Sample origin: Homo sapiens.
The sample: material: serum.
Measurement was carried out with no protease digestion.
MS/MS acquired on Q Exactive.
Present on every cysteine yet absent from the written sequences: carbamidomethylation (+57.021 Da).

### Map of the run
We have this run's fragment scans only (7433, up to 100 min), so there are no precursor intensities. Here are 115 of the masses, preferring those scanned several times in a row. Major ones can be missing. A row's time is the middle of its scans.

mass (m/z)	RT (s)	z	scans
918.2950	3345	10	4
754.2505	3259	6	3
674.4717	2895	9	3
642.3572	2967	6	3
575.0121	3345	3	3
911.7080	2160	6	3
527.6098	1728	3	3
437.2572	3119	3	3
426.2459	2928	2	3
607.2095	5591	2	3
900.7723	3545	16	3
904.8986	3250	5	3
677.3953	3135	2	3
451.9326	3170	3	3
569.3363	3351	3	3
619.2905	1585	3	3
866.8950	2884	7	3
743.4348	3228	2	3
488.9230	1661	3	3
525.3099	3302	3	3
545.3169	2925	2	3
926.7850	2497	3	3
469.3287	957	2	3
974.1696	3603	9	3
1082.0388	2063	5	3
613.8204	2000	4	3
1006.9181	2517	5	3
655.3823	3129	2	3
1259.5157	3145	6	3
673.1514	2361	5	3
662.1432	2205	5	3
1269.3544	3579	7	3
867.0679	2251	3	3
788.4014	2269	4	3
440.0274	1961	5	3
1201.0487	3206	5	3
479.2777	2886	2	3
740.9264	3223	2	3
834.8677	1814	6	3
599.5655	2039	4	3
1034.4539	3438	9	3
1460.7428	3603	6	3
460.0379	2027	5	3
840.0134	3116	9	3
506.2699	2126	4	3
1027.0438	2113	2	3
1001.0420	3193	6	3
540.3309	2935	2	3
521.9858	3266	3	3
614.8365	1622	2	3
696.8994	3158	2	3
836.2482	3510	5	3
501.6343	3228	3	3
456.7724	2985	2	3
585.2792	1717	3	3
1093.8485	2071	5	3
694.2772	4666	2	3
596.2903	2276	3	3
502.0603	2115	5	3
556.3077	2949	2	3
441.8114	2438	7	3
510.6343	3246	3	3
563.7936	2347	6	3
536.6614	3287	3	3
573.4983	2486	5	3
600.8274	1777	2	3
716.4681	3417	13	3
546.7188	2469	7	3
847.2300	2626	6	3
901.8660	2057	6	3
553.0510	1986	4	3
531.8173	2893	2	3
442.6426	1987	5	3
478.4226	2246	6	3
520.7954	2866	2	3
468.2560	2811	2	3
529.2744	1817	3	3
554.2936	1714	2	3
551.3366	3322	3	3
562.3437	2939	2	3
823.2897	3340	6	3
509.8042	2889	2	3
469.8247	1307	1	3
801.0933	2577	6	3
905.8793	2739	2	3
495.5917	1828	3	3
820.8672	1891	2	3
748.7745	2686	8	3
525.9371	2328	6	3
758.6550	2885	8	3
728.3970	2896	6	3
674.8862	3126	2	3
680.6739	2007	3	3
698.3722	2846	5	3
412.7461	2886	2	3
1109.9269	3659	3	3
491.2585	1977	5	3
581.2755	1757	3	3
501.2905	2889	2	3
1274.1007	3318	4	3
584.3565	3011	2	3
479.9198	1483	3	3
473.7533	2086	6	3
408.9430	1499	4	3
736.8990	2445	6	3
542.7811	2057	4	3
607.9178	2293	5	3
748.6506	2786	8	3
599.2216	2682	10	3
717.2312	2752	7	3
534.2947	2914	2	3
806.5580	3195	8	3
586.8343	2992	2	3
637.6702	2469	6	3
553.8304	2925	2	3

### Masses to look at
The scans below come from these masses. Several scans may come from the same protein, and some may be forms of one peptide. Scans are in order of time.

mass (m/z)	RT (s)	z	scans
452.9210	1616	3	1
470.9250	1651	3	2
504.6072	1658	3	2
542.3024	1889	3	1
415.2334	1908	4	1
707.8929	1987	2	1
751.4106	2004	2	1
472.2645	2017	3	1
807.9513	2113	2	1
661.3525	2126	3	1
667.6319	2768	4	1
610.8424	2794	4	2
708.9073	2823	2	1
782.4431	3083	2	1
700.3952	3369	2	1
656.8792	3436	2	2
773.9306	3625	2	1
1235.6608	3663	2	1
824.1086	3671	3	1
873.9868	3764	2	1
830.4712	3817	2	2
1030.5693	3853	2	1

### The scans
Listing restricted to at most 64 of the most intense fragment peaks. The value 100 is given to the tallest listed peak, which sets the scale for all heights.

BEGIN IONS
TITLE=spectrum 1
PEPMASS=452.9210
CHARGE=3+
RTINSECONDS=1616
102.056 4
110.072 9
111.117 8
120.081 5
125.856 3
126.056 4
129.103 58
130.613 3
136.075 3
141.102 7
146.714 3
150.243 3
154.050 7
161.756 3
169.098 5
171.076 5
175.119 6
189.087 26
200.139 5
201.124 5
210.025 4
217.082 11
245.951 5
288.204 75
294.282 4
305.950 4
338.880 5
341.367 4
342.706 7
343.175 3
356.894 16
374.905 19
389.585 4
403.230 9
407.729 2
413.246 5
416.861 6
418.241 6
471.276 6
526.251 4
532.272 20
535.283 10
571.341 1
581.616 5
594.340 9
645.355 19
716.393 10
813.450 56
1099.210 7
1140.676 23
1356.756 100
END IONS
Sequences that fit:
- SEKAKPALEDLR	confident
From: Apolipoprotein A-I (APOA1, P02647)
Matched peaks:
y1 +R 175.119
y2 +L 288.204
y3 +D 403.230
y4 +E 532.272
y5 +L 645.355
y6 +A 716.393
y7 +P 813.450
y8 2+ +K 471.276
y10 +KA 1140.676
b2 +SE 217.082
b8 2+ 413.246
b10 2+ +ED 535.283
a2 189.087
parent 1356.756
internal PA-CO 141.102
internal PA 169.098
internal KA 200.139
internal PALED 526.251
immonium E 102.056

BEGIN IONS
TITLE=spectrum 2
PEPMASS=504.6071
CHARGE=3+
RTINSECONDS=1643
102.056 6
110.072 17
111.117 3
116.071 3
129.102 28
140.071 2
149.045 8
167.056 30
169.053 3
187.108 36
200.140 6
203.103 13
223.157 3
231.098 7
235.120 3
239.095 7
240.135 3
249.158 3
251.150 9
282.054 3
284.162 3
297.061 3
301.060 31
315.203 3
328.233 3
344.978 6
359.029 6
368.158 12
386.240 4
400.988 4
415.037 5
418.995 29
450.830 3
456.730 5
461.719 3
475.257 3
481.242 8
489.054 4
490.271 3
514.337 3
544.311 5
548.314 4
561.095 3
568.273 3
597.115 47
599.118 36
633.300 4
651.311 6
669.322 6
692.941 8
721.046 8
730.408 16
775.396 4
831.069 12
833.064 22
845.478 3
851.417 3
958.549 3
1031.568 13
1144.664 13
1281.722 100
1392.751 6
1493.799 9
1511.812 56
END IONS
Sequences that fit:
- TEHLSTLSEKAKPA	confident
From: Apolipoprotein A-I (APOA1, P02647)
Matched peaks:
y2 +PA 187.108
y3 +K 315.203
y4 +A 386.240
y5 +K 514.337
y7 +SE 730.408
y10 +STL 1031.568
y11 +L 1144.664
y12 +H 1281.722
b2 +TE 231.098
b3 +H 368.158
b4 +L 481.242
b5 +S 568.273
b6 +T 669.322
y5-NH3 2+ 249.158
y13-H2O 1392.751
b6-H2O 651.311
b8-H2O 851.417
a2 203.103
parent 1511.812
internal KAK 328.233
immonium E 102.056
immonium H 110.072

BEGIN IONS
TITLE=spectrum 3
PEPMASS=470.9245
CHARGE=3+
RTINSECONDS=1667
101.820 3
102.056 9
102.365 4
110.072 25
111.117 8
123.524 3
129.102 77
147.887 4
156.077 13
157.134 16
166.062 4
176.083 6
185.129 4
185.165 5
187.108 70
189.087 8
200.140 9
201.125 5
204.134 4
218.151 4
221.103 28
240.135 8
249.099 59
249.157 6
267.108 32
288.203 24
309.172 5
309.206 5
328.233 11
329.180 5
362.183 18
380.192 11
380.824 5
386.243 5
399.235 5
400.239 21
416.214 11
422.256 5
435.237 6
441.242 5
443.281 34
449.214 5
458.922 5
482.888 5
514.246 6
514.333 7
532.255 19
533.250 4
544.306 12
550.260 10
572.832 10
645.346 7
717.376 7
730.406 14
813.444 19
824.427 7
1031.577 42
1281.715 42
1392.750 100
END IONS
Relative to scan 2, the neutral mass is about 101.05 Da lighter. The peaks in common include that scan's y2, y4, y5, y7, y10 and y12. Moved by the same mass: scan 2's b3 to 267.108 (b2 here), b4 to 380.192 (b3 here).
Sequences that fit:
- EHLSTLSEKAKPA	confident
From: Apolipoprotein A-I (APOA1, P02647)
Matched peaks:
y2 +PA 187.108
y4 +AK 386.243
y5 +K 514.333
y7 +SE 730.406
y8 2+ +L 422.256
y10 +ST 1031.577
y11 2+ +L 572.832
y12 +H 1281.715
b2 +EH 267.108
b3 +L 380.192
b8 2+ 449.214
y5-NH3 2+ 249.157
b2-H2O 249.099
b3-H2O 362.183
b5-H2O 550.260
a1 102.056
internal ST 189.087
internal KA 200.140
internal LS 201.125
internal KAK 328.233
internal EKA 329.180
internal SEKA 416.214
immonium H 110.072

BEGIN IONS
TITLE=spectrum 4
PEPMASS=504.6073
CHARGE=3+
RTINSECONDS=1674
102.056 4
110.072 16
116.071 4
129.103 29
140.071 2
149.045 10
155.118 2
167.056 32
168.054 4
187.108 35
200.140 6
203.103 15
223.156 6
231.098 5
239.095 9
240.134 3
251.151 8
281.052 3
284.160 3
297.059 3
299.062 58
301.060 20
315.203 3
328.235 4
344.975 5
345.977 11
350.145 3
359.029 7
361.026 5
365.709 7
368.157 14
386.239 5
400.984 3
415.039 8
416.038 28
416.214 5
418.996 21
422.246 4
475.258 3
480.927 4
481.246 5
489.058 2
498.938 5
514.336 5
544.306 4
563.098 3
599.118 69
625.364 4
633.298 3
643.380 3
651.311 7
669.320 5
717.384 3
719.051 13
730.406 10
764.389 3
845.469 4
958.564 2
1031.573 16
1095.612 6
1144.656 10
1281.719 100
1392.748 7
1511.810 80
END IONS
Same precursor as scan 2. Recurring here: that scan's y2, y3, y4, y5, y7, y10, y11 and y12.
Sequences that fit:
- TEHLSTLSEKAKPA	confident
From: Apolipoprotein A-I (APOA1, P02647)
Matched peaks:
y2 +PA 187.108
y3 +K 315.203
y4 +A 386.239
y5 +K 514.336
y6 +E 643.380
y7 +S 730.406
y7 2+ 365.709
y10 +STL 1031.573
y11 +L 1144.656
y12 +H 1281.719
b2 +TE 231.098
b3 +H 368.157
b4 +L 481.246
b6 +ST 669.320
y6-H2O 625.364
y13-H2O 1392.748
b3-H2O 350.145
b6-H2O 651.311
b7-H2O 764.389
a2 203.103
parent 1511.810
internal KAK 328.235
internal SEKA 416.214
immonium E 102.056
immonium H 110.072

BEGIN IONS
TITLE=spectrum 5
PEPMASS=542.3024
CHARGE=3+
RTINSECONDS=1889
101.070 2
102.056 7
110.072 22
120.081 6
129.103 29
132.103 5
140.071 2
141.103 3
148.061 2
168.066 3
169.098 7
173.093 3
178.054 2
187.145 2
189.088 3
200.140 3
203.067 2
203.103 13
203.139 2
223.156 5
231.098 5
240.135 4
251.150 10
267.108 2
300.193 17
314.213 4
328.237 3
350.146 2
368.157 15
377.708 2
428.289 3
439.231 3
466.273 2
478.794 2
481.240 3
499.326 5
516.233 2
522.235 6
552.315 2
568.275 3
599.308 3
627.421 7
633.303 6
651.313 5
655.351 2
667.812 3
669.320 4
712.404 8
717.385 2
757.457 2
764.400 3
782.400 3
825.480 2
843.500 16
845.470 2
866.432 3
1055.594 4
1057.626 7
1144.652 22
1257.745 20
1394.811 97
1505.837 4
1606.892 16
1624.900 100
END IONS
Relative to scan 4, this peptide measures about 113.09 Da heavier. Shared peaks include scan 4's b2, b3, b4 and b6. Shifted by that mass: that scan's y2 to 300.193 (y3 here), y3 to 428.289 (y4 here), y4 to 499.326 (y5 here), y5 to 627.421 (y6 here), y7 to 843.500 (y8 here).
Sequences that fit:
- TEHLSTLSEKAKPAL	confident
From: Apolipoprotein A-I (APOA1, P02647)
Matched peaks:
y1 +L 132.103
y2 +A 203.139
y3 +P 300.193
y4 +K 428.289
y5 +A 499.326
y6 +K 627.421
y6 2+ 314.213
y8 +SE 843.500
y9 2+ +L 478.794
y10 +T 1057.626
y11 +S 1144.652
y12 +L 1257.745
y13 +H 1394.811
b2 +TE 231.098
b3 +H 368.157
b4 +L 481.240
b5 +S 568.275
b6 +T 669.320
b7 +L 782.400
b11 2+ 599.308
y8-H2O 825.480
y14-H2O 1505.837
b3-H2O 350.146
b6-H2O 651.313
b7-H2O 764.400
a2 203.103
parent 1624.900
internal PA-CO 141.103
internal PA 169.098
internal ST 189.088
internal KA 200.140
internal HL-CO 223.156
internal HL 251.150
internal EH 267.108
internal KAK 328.237
internal HLST 439.231
immonium E 102.056
immonium H 110.072

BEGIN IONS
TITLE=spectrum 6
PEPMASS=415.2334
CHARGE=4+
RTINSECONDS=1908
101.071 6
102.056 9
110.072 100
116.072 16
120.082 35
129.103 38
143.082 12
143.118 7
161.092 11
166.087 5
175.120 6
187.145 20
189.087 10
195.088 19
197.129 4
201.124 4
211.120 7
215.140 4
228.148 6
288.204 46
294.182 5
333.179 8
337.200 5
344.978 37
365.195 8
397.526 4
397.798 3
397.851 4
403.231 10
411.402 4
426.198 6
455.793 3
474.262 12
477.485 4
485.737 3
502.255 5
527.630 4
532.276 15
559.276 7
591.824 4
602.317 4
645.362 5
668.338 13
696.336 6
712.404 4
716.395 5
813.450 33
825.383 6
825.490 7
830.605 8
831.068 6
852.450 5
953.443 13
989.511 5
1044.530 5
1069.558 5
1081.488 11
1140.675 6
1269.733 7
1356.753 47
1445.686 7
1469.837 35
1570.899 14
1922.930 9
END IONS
Against scan 1, this peptide measures about 301.16 Da heavier. Recurring here: that scan's y1, y2, y3, y4, y5, y6, y7 and y10.
Sequences that fit:
- STLSEKAKPALEDLR	confident
From: Apolipoprotein A-I (APOA1, P02647)
Matched peaks:
y1 +R 175.120
y2 +L 288.204
y3 +D 403.231
y4 +E 532.276
y5 +L 645.362
y6 +A 716.395
y7 +P 813.450
y10 +KAK 1140.675
y12 +SE 1356.753
y13 +L 1469.837
y14 +T 1570.899
b2 +ST 189.087
a2 161.092
immonium E 102.056

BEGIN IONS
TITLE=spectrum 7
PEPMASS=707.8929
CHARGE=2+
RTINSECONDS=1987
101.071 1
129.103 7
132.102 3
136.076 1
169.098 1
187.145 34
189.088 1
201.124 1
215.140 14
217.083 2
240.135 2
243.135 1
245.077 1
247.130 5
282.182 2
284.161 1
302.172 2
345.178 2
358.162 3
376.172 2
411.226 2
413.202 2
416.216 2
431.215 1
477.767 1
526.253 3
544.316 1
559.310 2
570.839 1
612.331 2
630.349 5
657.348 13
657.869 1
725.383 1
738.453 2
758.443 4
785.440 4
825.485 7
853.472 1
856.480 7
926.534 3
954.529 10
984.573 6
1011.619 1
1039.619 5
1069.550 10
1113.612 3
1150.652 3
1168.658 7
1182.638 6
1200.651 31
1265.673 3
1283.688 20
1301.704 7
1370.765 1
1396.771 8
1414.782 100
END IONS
Sequences that fit:
- TLSEKAKPALEDL	confident
From: Apolipoprotein A-I (APOA1, P02647)
Matched peaks:
y1 +L 132.102
y2 +D 247.130
y3 +E 376.172
y6 +PAL 657.348
y7 +K 785.440
y8 +A 856.480
y9 +K 984.573
y10 +E 1113.612
y11 +S 1200.651
b2 +TL 215.140
b3 +S 302.172
b4 +E 431.215
b5 +K 559.310
b6 +A 630.349
b7 +K 758.443
b9 +PA 926.534
b10 +L 1039.619
b11 +E 1168.658
b12 +D 1283.688
y3-H2O 358.162
y11-H2O 1182.638
b3-H2O 284.161
b4-H2O 413.202
b6-H2O 612.331
b11-H2O 1150.652
b12-H2O 1265.673
a2 187.145
a10 1011.619
parent 1414.782
internal PA 169.098
internal SE-CO 189.088
internal LS 201.124
internal SE 217.083
internal LE 243.135
internal ED 245.077
internal PAL 282.182
internal SEK 345.178
internal PALE 411.226
internal SEKA 416.216
internal PALED 526.253

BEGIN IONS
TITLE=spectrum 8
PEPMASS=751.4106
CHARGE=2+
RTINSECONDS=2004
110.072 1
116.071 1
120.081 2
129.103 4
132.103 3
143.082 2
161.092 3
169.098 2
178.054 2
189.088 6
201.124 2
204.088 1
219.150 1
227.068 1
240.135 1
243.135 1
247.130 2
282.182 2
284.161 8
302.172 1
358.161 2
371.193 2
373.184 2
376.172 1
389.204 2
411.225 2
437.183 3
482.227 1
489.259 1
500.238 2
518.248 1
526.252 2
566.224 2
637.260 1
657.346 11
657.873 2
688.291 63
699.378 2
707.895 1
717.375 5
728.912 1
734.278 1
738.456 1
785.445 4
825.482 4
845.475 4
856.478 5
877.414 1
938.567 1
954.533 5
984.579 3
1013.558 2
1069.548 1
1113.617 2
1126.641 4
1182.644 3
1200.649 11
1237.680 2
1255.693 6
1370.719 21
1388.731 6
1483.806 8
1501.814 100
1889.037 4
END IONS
Relative to scan 7, the neutral mass is about 87.04 Da heavier. Shared peaks include scan 7's y2, y3, y6, y7, y8, y9, y10 and y11. Shifted by that mass: that scan's b2 to 302.172 (b3 here), b3 to 389.204 (b4 here), b4 to 518.248 (b5 here), b6 to 717.375 (b7 here), b7 to 845.475 (b8 here).
Sequences that fit:
- STLSEKAKPALEDL	confident
From: Apolipoprotein A-I (APOA1, P02647)
Matched peaks:
y1 +L 132.103
y2 +D 247.130
y3 +E 376.172
y4 +L 489.259
y6 +PA 657.346
y7 +K 785.445
y8 +A 856.478
y9 +K 984.579
y10 +E 1113.617
y11 +S 1200.649
y13 2+ +TL 707.895
b2 +ST 189.088
b3 +L 302.172
b4 +S 389.204
b5 +E 518.248
b7 +KA 717.375
b8 +K 845.475
b10 +PA 1013.558
b11 +L 1126.641
b12 +E 1255.693
b13 +D 1370.719
y3-H2O 358.161
y11-H2O 1182.644
b3-H2O 284.161
b4-H2O 371.193
b5-H2O 500.238
b12-H2O 1237.680
a2 161.092
parent 1501.814
internal PAL 282.182
internal PALE 411.225
internal PALED 526.252

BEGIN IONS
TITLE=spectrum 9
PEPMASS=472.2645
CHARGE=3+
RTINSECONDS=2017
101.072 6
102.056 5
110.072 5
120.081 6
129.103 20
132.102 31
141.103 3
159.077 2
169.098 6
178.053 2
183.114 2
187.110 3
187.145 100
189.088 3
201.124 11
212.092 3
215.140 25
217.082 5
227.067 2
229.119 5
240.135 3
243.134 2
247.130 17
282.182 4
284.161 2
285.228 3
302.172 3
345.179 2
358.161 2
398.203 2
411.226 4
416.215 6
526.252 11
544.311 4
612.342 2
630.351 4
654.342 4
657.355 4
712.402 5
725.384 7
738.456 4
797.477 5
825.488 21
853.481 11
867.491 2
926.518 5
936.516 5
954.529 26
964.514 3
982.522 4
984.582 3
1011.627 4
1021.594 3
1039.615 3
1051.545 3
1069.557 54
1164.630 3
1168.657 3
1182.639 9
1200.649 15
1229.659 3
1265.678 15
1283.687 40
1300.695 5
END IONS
The same neutral mass as scan 7, at another charge. The peaks in common include that scan's b10, b11, b12, y1, y2, y6, y9 and y11.
Sequences that fit:
- TLSEKAKPALEDL	confident
From: Apolipoprotein A-I (APOA1, P02647)
Matched peaks:
y1 +L 132.102
y2 +D 247.130
y6 657.355
y9 +KAK 984.582
y11 +SE 1200.649
b2 +TL 215.140
b3 +S 302.172
b6 +EKA 630.351
b10 1039.615
b11 +E 1168.657
b12 +D 1283.687
y2-H2O 229.119
y3-H2O 358.161
y11-H2O 1182.639
b3-H2O 284.161
b6-H2O 612.342
b12-H2O 1265.678
a2 187.145
a10 1011.627
internal PA-CO 141.103
internal PA 169.098
internal LS-H2O 183.114
internal SE-CO 189.088
internal LS 201.124
internal SE 217.082
internal LE 243.134
internal PAL 282.182
internal SEK 345.179
internal PALE 411.226
internal SEKA 416.215
internal PALED 526.252
immonium E 102.056

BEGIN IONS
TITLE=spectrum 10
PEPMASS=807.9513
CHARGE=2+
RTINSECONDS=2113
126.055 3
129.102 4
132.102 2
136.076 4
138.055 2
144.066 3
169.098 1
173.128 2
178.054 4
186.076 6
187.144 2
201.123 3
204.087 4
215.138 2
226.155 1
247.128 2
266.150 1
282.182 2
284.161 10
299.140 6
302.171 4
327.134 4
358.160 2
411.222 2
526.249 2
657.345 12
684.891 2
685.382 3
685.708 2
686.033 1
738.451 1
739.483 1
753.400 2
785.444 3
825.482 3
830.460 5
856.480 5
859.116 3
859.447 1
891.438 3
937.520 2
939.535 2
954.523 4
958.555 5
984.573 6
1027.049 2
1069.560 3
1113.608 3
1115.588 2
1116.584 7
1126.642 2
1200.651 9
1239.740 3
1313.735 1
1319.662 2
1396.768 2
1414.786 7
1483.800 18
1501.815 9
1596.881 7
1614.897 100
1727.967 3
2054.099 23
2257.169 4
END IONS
Against scan 8, the neutral mass is about 113.08 Da heavier. Shared peaks include scan 8's y1, y2, y6, y7, y8, y9, y10 and y11. Moved by the same mass: scan 8's b2 to 302.171 (b3 here), b7 to 830.460 (b8 here), b8 to 958.555 (b9 here), b10 to 1126.642 (b11 here), b11 to 1239.740 (b12 here).
Sequences that fit:
- LSTLSEKAKPALEDL	confident
From: Apolipoprotein A-I (APOA1, P02647)
Matched peaks:
y1 +L 132.102
y2 +D 247.128
y6 657.345
y7 +K 785.444
y8 +A 856.480
y9 +K 984.573
y10 +E 1113.608
y11 +S 1200.651
y12 +L 1313.735
y13 +T 1414.786
y14 +S 1501.815
b2 +LS 201.123
b3 +T 302.171
b8 830.460
b9 +K 958.555
b11 +PA 1126.642
b12 +L 1239.740
b13 2+ +E 684.891
b14 +D 1483.800
y3-H2O 358.160
y13-H2O 1396.768
b3-H2O 284.161
a2 173.128
parent 1614.897
internal PAL 282.182
internal PALE 411.222
internal PALED 526.249

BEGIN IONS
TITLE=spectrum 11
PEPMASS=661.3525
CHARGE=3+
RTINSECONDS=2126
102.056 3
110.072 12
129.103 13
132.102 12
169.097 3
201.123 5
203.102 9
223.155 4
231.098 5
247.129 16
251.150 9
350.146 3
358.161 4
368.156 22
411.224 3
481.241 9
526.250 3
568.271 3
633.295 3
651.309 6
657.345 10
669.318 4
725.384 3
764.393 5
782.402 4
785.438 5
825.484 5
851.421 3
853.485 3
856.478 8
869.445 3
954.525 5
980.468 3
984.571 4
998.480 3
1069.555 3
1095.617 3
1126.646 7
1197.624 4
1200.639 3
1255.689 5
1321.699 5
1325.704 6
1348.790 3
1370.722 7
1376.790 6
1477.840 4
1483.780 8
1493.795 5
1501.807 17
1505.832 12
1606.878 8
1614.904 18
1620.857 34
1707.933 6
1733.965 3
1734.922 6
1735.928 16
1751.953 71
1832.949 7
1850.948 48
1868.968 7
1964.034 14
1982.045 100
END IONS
Relative to scan 5, the neutral mass is about 357.15 Da heavier. Shared peaks include scan 5's b2, b3, b4, b5, b6, b7 and y1. Moved by the same mass: scan 5's y3 to 657.345 (y6 here), y4 to 785.438 (y7 here), y5 to 856.478 (y8 here), y6 to 984.571 (y9 here), y8 to 1200.639 (y11 here).
Sequences that fit:
- TEHLSTLSEKAKPALEDL	confident
From: Apolipoprotein A-I (APOA1, P02647)
Matched peaks:
y1 +L 132.102
y2 +D 247.129
y6 657.345
y7 +K 785.438
y8 +A 856.478
y9 +K 984.571
y11 +SE 1200.639
y14 +STL 1501.807
y15 +L 1614.904
y16 +H 1751.953
b2 +TE 231.098
b3 +H 368.156
b4 +L 481.241
b5 +S 568.271
b6 +T 669.318
b7 +L 782.402
b9 +SE 998.480
b12 +KAK 1325.704
b14 +PA 1493.795
b15 +L 1606.878
b16 +E 1735.928
b17 +D 1850.948
y3-H2O 358.161
y16-NH3 1734.922
b3-H2O 350.146
b6-H2O 651.309
b7-H2O 764.393
b8-H2O 851.421
b9-H2O 980.468
b17-H2O 1832.949
a2 203.102
a16 1707.933
parent 1982.045
internal PA 169.097
internal LS 201.123
internal HL-CO 223.155
internal HL 251.150
internal PALE 411.224
internal PALED 526.250
immonium E 102.056
immonium H 110.072

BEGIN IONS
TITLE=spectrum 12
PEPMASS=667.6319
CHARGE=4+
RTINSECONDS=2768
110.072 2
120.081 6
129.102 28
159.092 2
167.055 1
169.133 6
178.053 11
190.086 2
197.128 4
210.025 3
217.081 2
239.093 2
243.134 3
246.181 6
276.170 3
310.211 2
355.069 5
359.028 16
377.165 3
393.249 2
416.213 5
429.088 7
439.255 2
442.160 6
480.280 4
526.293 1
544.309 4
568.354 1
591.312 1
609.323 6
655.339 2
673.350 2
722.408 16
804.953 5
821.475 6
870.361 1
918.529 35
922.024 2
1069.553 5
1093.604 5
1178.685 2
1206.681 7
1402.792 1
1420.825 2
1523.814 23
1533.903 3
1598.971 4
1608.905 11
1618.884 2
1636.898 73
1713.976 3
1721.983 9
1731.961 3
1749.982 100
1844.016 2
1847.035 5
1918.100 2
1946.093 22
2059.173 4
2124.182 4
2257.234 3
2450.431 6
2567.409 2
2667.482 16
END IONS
Compared with scan 1, the neutral mass is about 1310.76 Da heavier. Recurring here: that scan's b2. Shifted by that mass: that scan's y2 to 1598.971 (y14 here), y3 to 1713.976 (y15 here).
Sequences that fit:
- SEKAKPALEDLRQGLLPVLESFKV	confident
From: Apolipoprotein A-I (APOA1, P02647)
Matched peaks:
y2 +KV 246.181
y3 +F 393.249
y3 2+ 197.128
y4 +S 480.280
y5 +E 609.323
y6 +L 722.408
y7 +V 821.475
y8 +P 918.529
y14 1598.971
y15 +D 1713.976
y16 2+ +E 922.024
b2 +SE 217.081
b4 +KA 416.213
b5 +K 544.309
b10 1069.553
b14 1523.814
b15 +L 1636.898
b16 +L 1749.982
b17 +P 1847.035
b18 +V 1946.093
b19 +L 2059.173
y5-H2O 591.312
b5-H2O 526.293
b15-H2O 1618.884
b16-H2O 1731.961
b21-H2O 2257.234
a15 1608.905
a16 1721.983
a18 1918.100
internal LE 243.134
internal FK 276.170
internal LPV 310.211
internal PVLE 439.255
internal PVLESF 673.350
immonium F 120.081

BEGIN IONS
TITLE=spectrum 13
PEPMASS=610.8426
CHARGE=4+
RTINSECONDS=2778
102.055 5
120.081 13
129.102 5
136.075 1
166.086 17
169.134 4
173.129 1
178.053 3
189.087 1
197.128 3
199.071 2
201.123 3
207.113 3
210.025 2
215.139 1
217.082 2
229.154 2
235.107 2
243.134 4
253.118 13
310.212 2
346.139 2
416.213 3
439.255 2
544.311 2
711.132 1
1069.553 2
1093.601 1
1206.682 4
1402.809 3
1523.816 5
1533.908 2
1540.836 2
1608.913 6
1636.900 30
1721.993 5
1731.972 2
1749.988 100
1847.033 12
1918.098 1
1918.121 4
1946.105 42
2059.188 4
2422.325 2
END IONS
Against scan 12, this peptide measures about 227.16 Da lighter. Shared peaks include scan 12's b5, b10, b14, b15, b16, b17, b18 and b19. Moved by the same mass: that scan's y3 to 166.086 (y1 here), y4 to 253.118 (y2 here).
Sequences that fit:
- SEKAKPALEDLRQGLLPVLESF	confident
From: Apolipoprotein A-I (APOA1, P02647)
Matched peaks:
y1 +F 166.086
y2 +S 253.118
b2 +SE 217.082
b4 +KA 416.213
b5 +K 544.311
b10 1069.553
b14 1523.816
b15 +L 1636.900
b16 +L 1749.988
b17 +P 1847.033
b18 +V 1946.105
b19 +L 2059.188
y2-H2O 235.107
b2-H2O 199.071
b16-H2O 1731.972
a2 189.087
a15 1608.913
a16 1721.993
a18 1918.121
internal PV-CO 169.134
internal PV 197.128
internal LE-CO 215.139
internal LE 243.134
internal LPV 310.212
internal PVLE 439.255
immonium E 102.055
immonium F 120.081

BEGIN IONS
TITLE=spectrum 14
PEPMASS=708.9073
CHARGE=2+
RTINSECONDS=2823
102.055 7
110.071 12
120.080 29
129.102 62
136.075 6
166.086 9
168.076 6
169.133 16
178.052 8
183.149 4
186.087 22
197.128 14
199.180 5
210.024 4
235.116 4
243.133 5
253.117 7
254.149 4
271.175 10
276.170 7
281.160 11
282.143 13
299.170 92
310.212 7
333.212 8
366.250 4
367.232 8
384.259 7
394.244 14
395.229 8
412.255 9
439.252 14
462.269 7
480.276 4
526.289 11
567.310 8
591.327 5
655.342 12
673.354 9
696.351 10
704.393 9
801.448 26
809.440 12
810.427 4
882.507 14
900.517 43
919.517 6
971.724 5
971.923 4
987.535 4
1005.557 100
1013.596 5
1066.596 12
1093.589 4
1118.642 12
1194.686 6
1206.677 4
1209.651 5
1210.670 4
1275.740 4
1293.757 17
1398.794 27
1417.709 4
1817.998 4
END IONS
Sequences that fit:
- QGLLPVLESFKVS	confident
From: Apolipoprotein A-I (APOA1, P02647)
Matched peaks:
y3 +KVS 333.212
y4 +F 480.276
y5 +S 567.310
y6 +E 696.351
y7 +L 809.440
y9 +PV 1005.557
y10 +L 1118.642
b2 +QG 186.087
b3 +L 299.170
b4 +L 412.255
y4-H2O 462.269
b2-H2O 168.076
b3-H2O 281.160
b3-NH3 282.143
b4-H2O 394.244
b4-NH3 395.229
b9-H2O 919.517
b10-H2O 1066.596
b11-H2O 1194.686
b12-H2O 1293.757
a3 271.175
a4 384.259
internal PV-CO 169.133
internal PV 197.128
internal LE 243.133
internal FK 276.170
internal LPV 310.212
internal PVLE 439.252
internal PVLES 526.289
internal PVLESF 673.354
immonium E 102.055
immonium F 120.080

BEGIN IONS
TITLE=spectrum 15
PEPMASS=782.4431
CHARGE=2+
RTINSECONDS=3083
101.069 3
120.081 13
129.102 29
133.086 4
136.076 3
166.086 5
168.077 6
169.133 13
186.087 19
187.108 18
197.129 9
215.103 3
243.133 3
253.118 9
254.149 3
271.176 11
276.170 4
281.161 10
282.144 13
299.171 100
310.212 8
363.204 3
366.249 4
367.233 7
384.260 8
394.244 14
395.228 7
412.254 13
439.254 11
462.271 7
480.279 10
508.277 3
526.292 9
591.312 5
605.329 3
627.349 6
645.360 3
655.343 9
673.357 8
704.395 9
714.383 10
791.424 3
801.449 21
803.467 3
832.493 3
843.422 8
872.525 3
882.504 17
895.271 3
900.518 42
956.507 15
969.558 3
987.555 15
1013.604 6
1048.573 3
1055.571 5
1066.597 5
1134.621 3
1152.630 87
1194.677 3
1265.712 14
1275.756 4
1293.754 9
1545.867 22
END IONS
Relative to scan 14, the neutral mass is about 147.07 Da heavier. Shared peaks include scan 14's b2, b3 and b4. Shifted by that mass: scan 14's y3 to 480.279 (y4 here), y4 to 627.349 (y5 here), y5 to 714.383 (y6 here), y6 to 843.422 (y7 here), y7 to 956.507 (y8 here).
Sequences that fit:
- QGLLPVLESFKVSF	confident
From: Apolipoprotein A-I (APOA1, P02647)
Matched peaks:
y1 +F 166.086
y2 +S 253.118
y4 +KV 480.279
y5 +F 627.349
y6 +S 714.383
y7 +E 843.422
y8 +L 956.507
y9 +V 1055.571
y10 +P 1152.630
y11 +L 1265.712
b2 +QG 186.087
b3 +L 299.171
b4 +L 412.254
y4-H2O 462.271
y10-H2O 1134.621
b2-H2O 168.077
b3-H2O 281.161
b3-NH3 282.144
b4-H2O 394.244
b4-NH3 395.228
b8-H2O 832.493
b10-H2O 1066.597
b11-H2O 1194.677
b12-H2O 1293.754
a3 271.176
a4 384.260
internal PV-CO 169.133
internal VS 187.108
internal PV 197.129
internal LE 243.133
internal FK 276.170
internal LPV 310.212
internal SFK 363.204
internal PVLE 439.254
internal PVLESF 673.357
immonium F 120.081

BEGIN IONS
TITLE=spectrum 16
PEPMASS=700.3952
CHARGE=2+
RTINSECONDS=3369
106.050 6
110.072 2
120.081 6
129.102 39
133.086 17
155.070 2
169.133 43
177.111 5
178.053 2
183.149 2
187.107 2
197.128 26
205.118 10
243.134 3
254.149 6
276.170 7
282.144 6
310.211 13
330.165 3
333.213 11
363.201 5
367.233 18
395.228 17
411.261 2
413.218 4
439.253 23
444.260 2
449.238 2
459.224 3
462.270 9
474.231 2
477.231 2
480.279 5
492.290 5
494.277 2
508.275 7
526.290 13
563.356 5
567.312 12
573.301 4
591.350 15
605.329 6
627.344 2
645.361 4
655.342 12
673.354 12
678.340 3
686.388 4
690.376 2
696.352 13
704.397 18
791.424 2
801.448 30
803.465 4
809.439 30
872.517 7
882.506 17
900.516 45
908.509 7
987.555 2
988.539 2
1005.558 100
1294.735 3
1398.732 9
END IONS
Relative to scan 14, the neutral mass is about 17.02 Da lighter. Shared peaks include that scan's y3, y4, y5, y6, y7 and y9. Shifted by that mass: scan 14's b3 to 282.144, b4 to 395.228.
Sequences that fit:
- (pyro)-QGLLPVLESFKVS	confident
From: Apolipoprotein A-I (APOA1, P02647)
Matched peaks:
y1 +S 106.050
y2 +V 205.118
y3 +K 333.213
y4 +F 480.279
y5 +S 567.312
y6 +E 696.352
y7 +L 809.439
y8 +V 908.509
y9 +P 1005.558
b3 +(pyro)-QGL 282.144
b4 +L 395.228
b6 +PV 591.350
b12 1294.735
y2-H2O 187.107
y4-H2O 462.270
y6-H2O 678.340
y7-H2O 791.424
y9-H2O 987.555
y9-NH3 988.539
y9-H2O 2+ 494.277
a3 254.149
a4 367.233
a6 563.356
internal LPV 310.211
internal LES 330.165
internal SFK 363.201
internal PVLE 439.253
internal LESF 477.231
internal PVLESF 673.354
immonium F 120.081

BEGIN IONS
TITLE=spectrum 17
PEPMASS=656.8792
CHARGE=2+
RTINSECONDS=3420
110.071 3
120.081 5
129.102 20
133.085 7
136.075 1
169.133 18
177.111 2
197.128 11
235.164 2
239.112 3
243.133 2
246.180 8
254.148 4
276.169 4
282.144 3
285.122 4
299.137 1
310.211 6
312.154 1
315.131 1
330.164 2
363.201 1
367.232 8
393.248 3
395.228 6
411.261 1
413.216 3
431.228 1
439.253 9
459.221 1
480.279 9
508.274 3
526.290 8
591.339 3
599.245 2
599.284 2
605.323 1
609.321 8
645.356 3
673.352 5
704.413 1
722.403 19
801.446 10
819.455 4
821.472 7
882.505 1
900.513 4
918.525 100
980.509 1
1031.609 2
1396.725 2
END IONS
Compared with scan 16, this peptide measures about 87.03 Da lighter. Recurring here: that scan's b3 and b4. Moved by the same mass: that scan's y3 to 246.180 (y2 here), y4 to 393.248 (y3 here), y5 to 480.279 (y4 here), y6 to 609.321 (y5 here), y7 to 722.403 (y6 here).
Sequences that fit:
- (pyro)-QGLLPVLESFKV	confident
From: Apolipoprotein A-I (APOA1, P02647)
Matched peaks:
y2 +KV 246.180
y3 +F 393.248
y4 +S 480.279
y5 +E 609.321
y6 +L 722.403
y7 +V 821.472
y8 +P 918.525
y9 +L 1031.609
b3 +(pyro)-QGL 282.144
b4 +L 395.228
y8-H2O 900.513
a3 254.148
a4 367.232
internal PV-CO 169.133
internal PV 197.128
internal LE 243.133
internal FK 276.169
internal LPV 310.211
internal LES-H2O 312.154
internal LES 330.164
internal SFK 363.201
internal PVLE 439.253
internal PVLESF 673.352
immonium F 120.081

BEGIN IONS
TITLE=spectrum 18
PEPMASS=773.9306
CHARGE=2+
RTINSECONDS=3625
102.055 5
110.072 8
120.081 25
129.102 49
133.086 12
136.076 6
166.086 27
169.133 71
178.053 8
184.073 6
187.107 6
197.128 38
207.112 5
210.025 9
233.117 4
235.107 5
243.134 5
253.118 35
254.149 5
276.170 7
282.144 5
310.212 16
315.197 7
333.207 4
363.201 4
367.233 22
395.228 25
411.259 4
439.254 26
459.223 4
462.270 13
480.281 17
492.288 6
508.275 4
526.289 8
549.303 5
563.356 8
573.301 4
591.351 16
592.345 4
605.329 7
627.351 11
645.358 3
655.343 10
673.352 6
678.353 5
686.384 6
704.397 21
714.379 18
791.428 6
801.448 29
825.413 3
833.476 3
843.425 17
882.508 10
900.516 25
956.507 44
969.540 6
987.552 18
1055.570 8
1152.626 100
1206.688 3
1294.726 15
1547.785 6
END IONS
Compared with scan 15, this peptide measures about 17.02 Da lighter. Recurring here: scan 15's y2, y4, y5, y6, y7, y8, y9 and y10. Shifted by that mass: scan 15's b3 to 282.144, b4 to 395.228.
Sequences that fit:
- (pyro)-QGLLPVLESFKVSF	confident
From: Apolipoprotein A-I (APOA1, P02647)
Matched peaks:
y1 +F 166.086
y2 +S 253.118
y4 +KV 480.281
y5 +F 627.351
y6 +S 714.379
y7 +E 843.425
y8 +L 956.507
y9 +V 1055.570
y10 +P 1152.626
b3 +(pyro)-QGL 282.144
b4 +L 395.228
b6 +PV 591.351
b8 +LE 833.476
y2-H2O 235.107
y4-H2O 462.270
y7-H2O 825.413
a3 254.149
a4 367.233
a6 563.356
internal PV-CO 169.133
internal VS 187.107
internal PV 197.128
internal LE 243.134
internal FK 276.170
internal LPV 310.212
internal SFK 363.201
internal PVLE 439.254
internal PVLES 526.289
internal PVLESF 673.352
immonium E 102.055
immonium F 120.081

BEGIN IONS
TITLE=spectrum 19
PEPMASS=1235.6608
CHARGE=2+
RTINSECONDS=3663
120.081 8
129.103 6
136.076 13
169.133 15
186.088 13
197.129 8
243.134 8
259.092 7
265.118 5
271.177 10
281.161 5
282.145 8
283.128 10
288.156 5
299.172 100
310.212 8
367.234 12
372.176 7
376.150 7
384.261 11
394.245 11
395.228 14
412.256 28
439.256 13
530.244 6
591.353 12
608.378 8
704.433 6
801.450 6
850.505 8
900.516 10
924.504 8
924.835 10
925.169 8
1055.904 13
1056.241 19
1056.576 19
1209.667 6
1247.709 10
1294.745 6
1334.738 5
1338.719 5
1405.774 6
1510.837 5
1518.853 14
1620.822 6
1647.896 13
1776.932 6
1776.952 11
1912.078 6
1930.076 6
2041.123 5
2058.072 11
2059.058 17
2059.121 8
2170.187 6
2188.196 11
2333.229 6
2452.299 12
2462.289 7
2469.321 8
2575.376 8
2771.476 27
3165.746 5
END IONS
Compared with scan 15, this peptide measures about 906.44 Da heavier. Recurring here: scan 15's b2, b3 and b4. Moved by the same mass: that scan's y6 to 1620.822 (y14 here), y10 to 2059.058 (y18 here).
Sequences that fit:
- QGLLPVLESFKVSFLSALEEYT	probable
From: Apolipoprotein A-I (APOA1, P02647)
Matched peaks:
y2 +YT 283.128
y14 1620.822
y18 2059.058
b2 +QG 186.088
b3 +L 299.172
b4 +L 412.256
b6 +PV 608.378
b8 +LE 850.505
b20 2188.196
y2-H2O 265.118
b3-H2O 281.161
b3-NH3 282.145
b4-H2O 394.245
b4-NH3 395.228
b6-NH3 591.353
b7-NH3 704.433
b12-NH3 1294.745
b18-H2O 1912.078
b19-H2O 2041.123
b20-H2O 2170.187
b21-H2O 2333.229
a3 271.177
a4 384.261
internal PV-CO 169.133
internal PV 197.129
internal LE 243.134
internal EE 259.092
internal LPV 310.212
internal LEE 372.176
internal PVLE 439.256
immonium F 120.081
immonium Y 136.076

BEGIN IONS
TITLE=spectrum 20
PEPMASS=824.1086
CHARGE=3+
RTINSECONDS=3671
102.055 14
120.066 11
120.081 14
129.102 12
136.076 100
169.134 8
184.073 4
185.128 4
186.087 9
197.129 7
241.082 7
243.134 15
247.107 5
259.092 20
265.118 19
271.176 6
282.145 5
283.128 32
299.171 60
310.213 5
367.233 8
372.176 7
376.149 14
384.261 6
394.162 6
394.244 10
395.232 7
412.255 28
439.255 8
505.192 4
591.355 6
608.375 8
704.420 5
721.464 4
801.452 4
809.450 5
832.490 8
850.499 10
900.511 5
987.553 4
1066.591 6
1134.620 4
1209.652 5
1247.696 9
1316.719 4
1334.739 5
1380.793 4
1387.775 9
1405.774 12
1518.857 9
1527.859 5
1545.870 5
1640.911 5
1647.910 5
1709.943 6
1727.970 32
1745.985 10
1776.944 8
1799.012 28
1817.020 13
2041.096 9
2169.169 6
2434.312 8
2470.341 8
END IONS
Same neutral mass as scan 19, in a different charge state and at about the same time. Shared peaks include that scan's b2, b3, b4, b6, b8 and y2.
Sequences that fit:
- QGLLPVLESFKVSFLSALEEYT	confident
From: Apolipoprotein A-I (APOA1, P02647)
Matched peaks:
y1 +T 120.066
y2 +Y 283.128
b2 +QG 186.087
b3 +L 299.171
b4 +L 412.255
b6 +PV 608.375
b7 +L 721.464
b8 +E 850.499
b14 1545.870
b16 +LS 1745.985
b17 +A 1817.020
y1-H2O 102.055
y2-H2O 265.118
y3-H2O 394.162
b3-NH3 282.145
b4-H2O 394.244
b4-NH3 395.232
b6-NH3 591.355
b8-H2O 832.490
b10-H2O 1066.591
b13-H2O 1380.793
b14-H2O 1527.859
b16-H2O 1727.970
b17-H2O 1799.012
a3 271.176
a4 384.261
internal PV-CO 169.134
internal AL 185.128
internal PV 197.129
internal EE-H2O 241.082
internal LE 243.134
internal EE 259.092
internal LPV 310.213
internal LEE 372.176
internal PVLE 439.255
immonium F 120.081
immonium Y 136.076

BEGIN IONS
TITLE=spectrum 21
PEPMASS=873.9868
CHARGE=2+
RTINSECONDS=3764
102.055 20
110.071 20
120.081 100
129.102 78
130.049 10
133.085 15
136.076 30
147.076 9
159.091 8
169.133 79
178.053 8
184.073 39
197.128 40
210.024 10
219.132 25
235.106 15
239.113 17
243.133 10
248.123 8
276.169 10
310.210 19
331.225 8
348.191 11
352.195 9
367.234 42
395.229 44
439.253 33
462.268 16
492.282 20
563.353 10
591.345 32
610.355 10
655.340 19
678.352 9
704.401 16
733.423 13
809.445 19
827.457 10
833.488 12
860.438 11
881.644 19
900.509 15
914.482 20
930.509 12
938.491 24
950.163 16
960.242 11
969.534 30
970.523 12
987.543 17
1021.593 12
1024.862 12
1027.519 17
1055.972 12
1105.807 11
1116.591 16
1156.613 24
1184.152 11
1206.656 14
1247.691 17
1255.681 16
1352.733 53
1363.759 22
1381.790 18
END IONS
Against scan 18, this peptide measures about 200.11 Da heavier. Recurring here: that scan's b4, b6 and b8. Moved by the same mass: that scan's y5 to 827.457 (y7 here), y6 to 914.482 (y8 here), y8 to 1156.613 (y10 here), y9 to 1255.681 (y11 here), y10 to 1352.733 (y12 here).
Sequences that fit:
- (pyro)-QGLLPVLESFKVSFLS	confident
From: Apolipoprotein A-I (APOA1, P02647)
Matched peaks:
y2 +LS 219.132
y7 827.457
y8 +S 914.482
y10 +LE 1156.613
y11 +V 1255.681
y12 +P 1352.733
y13 2+ +L 733.423
b4 395.229
b5 +P 492.282
b6 +V 591.345
b8 +LE 833.488
b13 1381.790
y3-H2O 348.191
y7-H2O 809.445
b13-H2O 1363.759
a4 367.234
a6 563.353
internal LPV 310.210
internal PVLE 439.253
internal SFKV 462.268
immonium E 102.055
immonium F 120.081

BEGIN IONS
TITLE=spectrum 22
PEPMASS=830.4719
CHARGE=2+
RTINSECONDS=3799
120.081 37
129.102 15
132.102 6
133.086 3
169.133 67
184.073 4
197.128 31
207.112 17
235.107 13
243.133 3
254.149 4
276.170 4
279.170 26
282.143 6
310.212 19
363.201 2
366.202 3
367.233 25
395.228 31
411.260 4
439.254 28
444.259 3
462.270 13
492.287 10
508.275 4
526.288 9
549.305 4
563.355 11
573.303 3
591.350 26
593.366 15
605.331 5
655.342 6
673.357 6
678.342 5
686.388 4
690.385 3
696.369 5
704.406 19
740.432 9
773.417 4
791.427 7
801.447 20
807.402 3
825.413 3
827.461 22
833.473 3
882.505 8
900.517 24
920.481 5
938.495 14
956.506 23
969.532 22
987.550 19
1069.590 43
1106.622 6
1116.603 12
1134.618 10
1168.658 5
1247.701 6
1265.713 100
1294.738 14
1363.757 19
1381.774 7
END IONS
Against scan 21, this peptide measures about 87.03 Da lighter. Shared peaks include scan 21's b4, b6, b8 and b13. Moved by the same mass: that scan's y2 to 132.102 (y1 here), y7 to 740.432 (y6 here), y8 to 827.461 (y7 here), y10 to 1069.590 (y9 here), y11 to 1168.658 (y10 here).
Sequences that fit:
- (pyro)-QGLLPVLESFKVSFL	confident
From: Apolipoprotein A-I (APOA1, P02647)
Matched peaks:
y1 +L 132.102
y2 +F 279.170
y3 +S 366.202
y5 +KV 593.366
y6 +F 740.432
y7 +S 827.461
y8 +E 956.506
y9 +L 1069.590
y10 +V 1168.658
y11 +P 1265.713
b3 +(pyro)-QGL 282.143
b4 +L 395.228
b6 +PV 591.350
b8 +LE 833.473
b12 1294.738
b13 +S 1381.774
y8-H2O 938.495
y9-H2O 2+ 526.288
y11-H2O 1247.701
b13-H2O 1363.757
a3 254.149
a4 367.233
a6 563.355
internal PV-CO 169.133
internal PV 197.128
internal SF-CO 207.112
internal SF 235.107
internal LE 243.133
internal FK 276.170
internal LPV 310.212
internal SFK 363.201
internal PVLE 439.254
internal SFKV 462.270
internal PVLESF 673.357
immonium F 120.081

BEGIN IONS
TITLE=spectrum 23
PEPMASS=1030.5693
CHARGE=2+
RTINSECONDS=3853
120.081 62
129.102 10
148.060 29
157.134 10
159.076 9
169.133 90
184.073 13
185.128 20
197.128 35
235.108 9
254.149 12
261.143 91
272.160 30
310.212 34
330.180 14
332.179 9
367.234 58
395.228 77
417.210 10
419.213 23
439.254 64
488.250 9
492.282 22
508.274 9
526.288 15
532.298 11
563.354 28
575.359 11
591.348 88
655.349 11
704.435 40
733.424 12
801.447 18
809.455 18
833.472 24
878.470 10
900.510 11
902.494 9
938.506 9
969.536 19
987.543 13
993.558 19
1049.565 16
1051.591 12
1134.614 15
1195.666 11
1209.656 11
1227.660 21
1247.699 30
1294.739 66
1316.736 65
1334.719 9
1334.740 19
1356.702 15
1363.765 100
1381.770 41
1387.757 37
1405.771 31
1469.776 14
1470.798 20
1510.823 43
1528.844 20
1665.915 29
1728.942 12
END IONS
Compared with scan 21, this peptide measures about 313.16 Da heavier. The peaks in common include that scan's b4, b5, b6, b8 and b13. Moved by the same mass: scan 21's y2 to 532.298 (y5 here), y8 to 1227.660 (y11 here), y10 to 1469.776 (y13 here), y12 to 1665.915 (y15 here).
Sequences that fit:
- (pyro)-QGLLPVLESFKVSFLSALE	confident
From: Apolipoprotein A-I (APOA1, P02647)
Matched peaks:
y1 +E 148.060
y2 +L 261.143
y3 +A 332.179
y4 +S 419.213
y5 +L 532.298
y9 993.558
y11 +SF 1227.660
y12 +E 1356.702
y13 +L 1469.776
y15 +PV 1665.915
b4 395.228
b5 +P 492.282
b6 +V 591.348
b7 +L 704.435
b8 +E 833.472
b11 +SFK 1195.666
b12 +V 1294.739
b13 +S 1381.770
b14 +F 1528.844
b16 +LS 1728.942
b17 2+ +A 900.510
y11-H2O 1209.656
b9-H2O 902.494
b10-H2O 1049.565
b13-H2O 1363.765
b14-H2O 1510.823
a3 254.149
a4 367.234
a6 563.354
internal AL-CO 157.134
internal SA 159.076
internal PV-CO 169.133
internal AL 185.128
internal PV 197.128
internal SF 235.108
internal LSA 272.160
internal LPV 310.212
internal PVLE 439.254
internal PVLES 526.288
immonium F 120.081

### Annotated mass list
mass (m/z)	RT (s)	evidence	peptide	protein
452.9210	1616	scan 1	SEKAKPALEDLR	APOA1
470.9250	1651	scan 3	EHLSTLSEKAKPA	APOA1
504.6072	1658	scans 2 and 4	TEHLSTLSEKAKPA	APOA1
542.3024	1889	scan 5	TEHLSTLSEKAKPAL	APOA1
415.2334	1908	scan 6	STLSEKAKPALEDLR	APOA1
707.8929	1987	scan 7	TLSEKAKPALEDL	APOA1
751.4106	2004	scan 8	STLSEKAKPALEDL	APOA1
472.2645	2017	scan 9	TLSEKAKPALEDL	APOA1
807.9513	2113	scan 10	LSTLSEKAKPALEDL	APOA1
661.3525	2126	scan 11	TEHLSTLSEKAKPALEDL	APOA1
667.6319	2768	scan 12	SEKAKPALEDLRQGLLPVLESFKV	APOA1
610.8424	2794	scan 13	SEKAKPALEDLRQGLLPVLESF	APOA1
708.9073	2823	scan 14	QGLLPVLESFKVS	APOA1
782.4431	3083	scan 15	QGLLPVLESFKVSF	APOA1
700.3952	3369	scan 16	(pyro)-QGLLPVLESFKVS	APOA1
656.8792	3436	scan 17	(pyro)-QGLLPVLESFKV	APOA1
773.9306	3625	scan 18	(pyro)-QGLLPVLESFKVSF	APOA1
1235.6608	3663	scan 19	QGLLPVLESFKVSFLSALEEYT	APOA1
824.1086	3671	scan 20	QGLLPVLESFKVSFLSALEEYT	APOA1
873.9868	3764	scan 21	(pyro)-QGLLPVLESFKVSFLS	APOA1
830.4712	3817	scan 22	(pyro)-QGLLPVLESFKVSFL	APOA1
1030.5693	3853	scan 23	(pyro)-QGLLPVLESFKVSFLSALE	APOA1

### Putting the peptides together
- Scans 1, 2, 3, 4, 5, 6, 7, 8, 9, 10, 11, 12, 13, 14, 15, 16, 17, 18, 19, 20, 21, 22 and 23: 18 peptides of Apolipoprotein A-I (APOA1, P02647). These scans cover residues 221-261 of its 267 residues.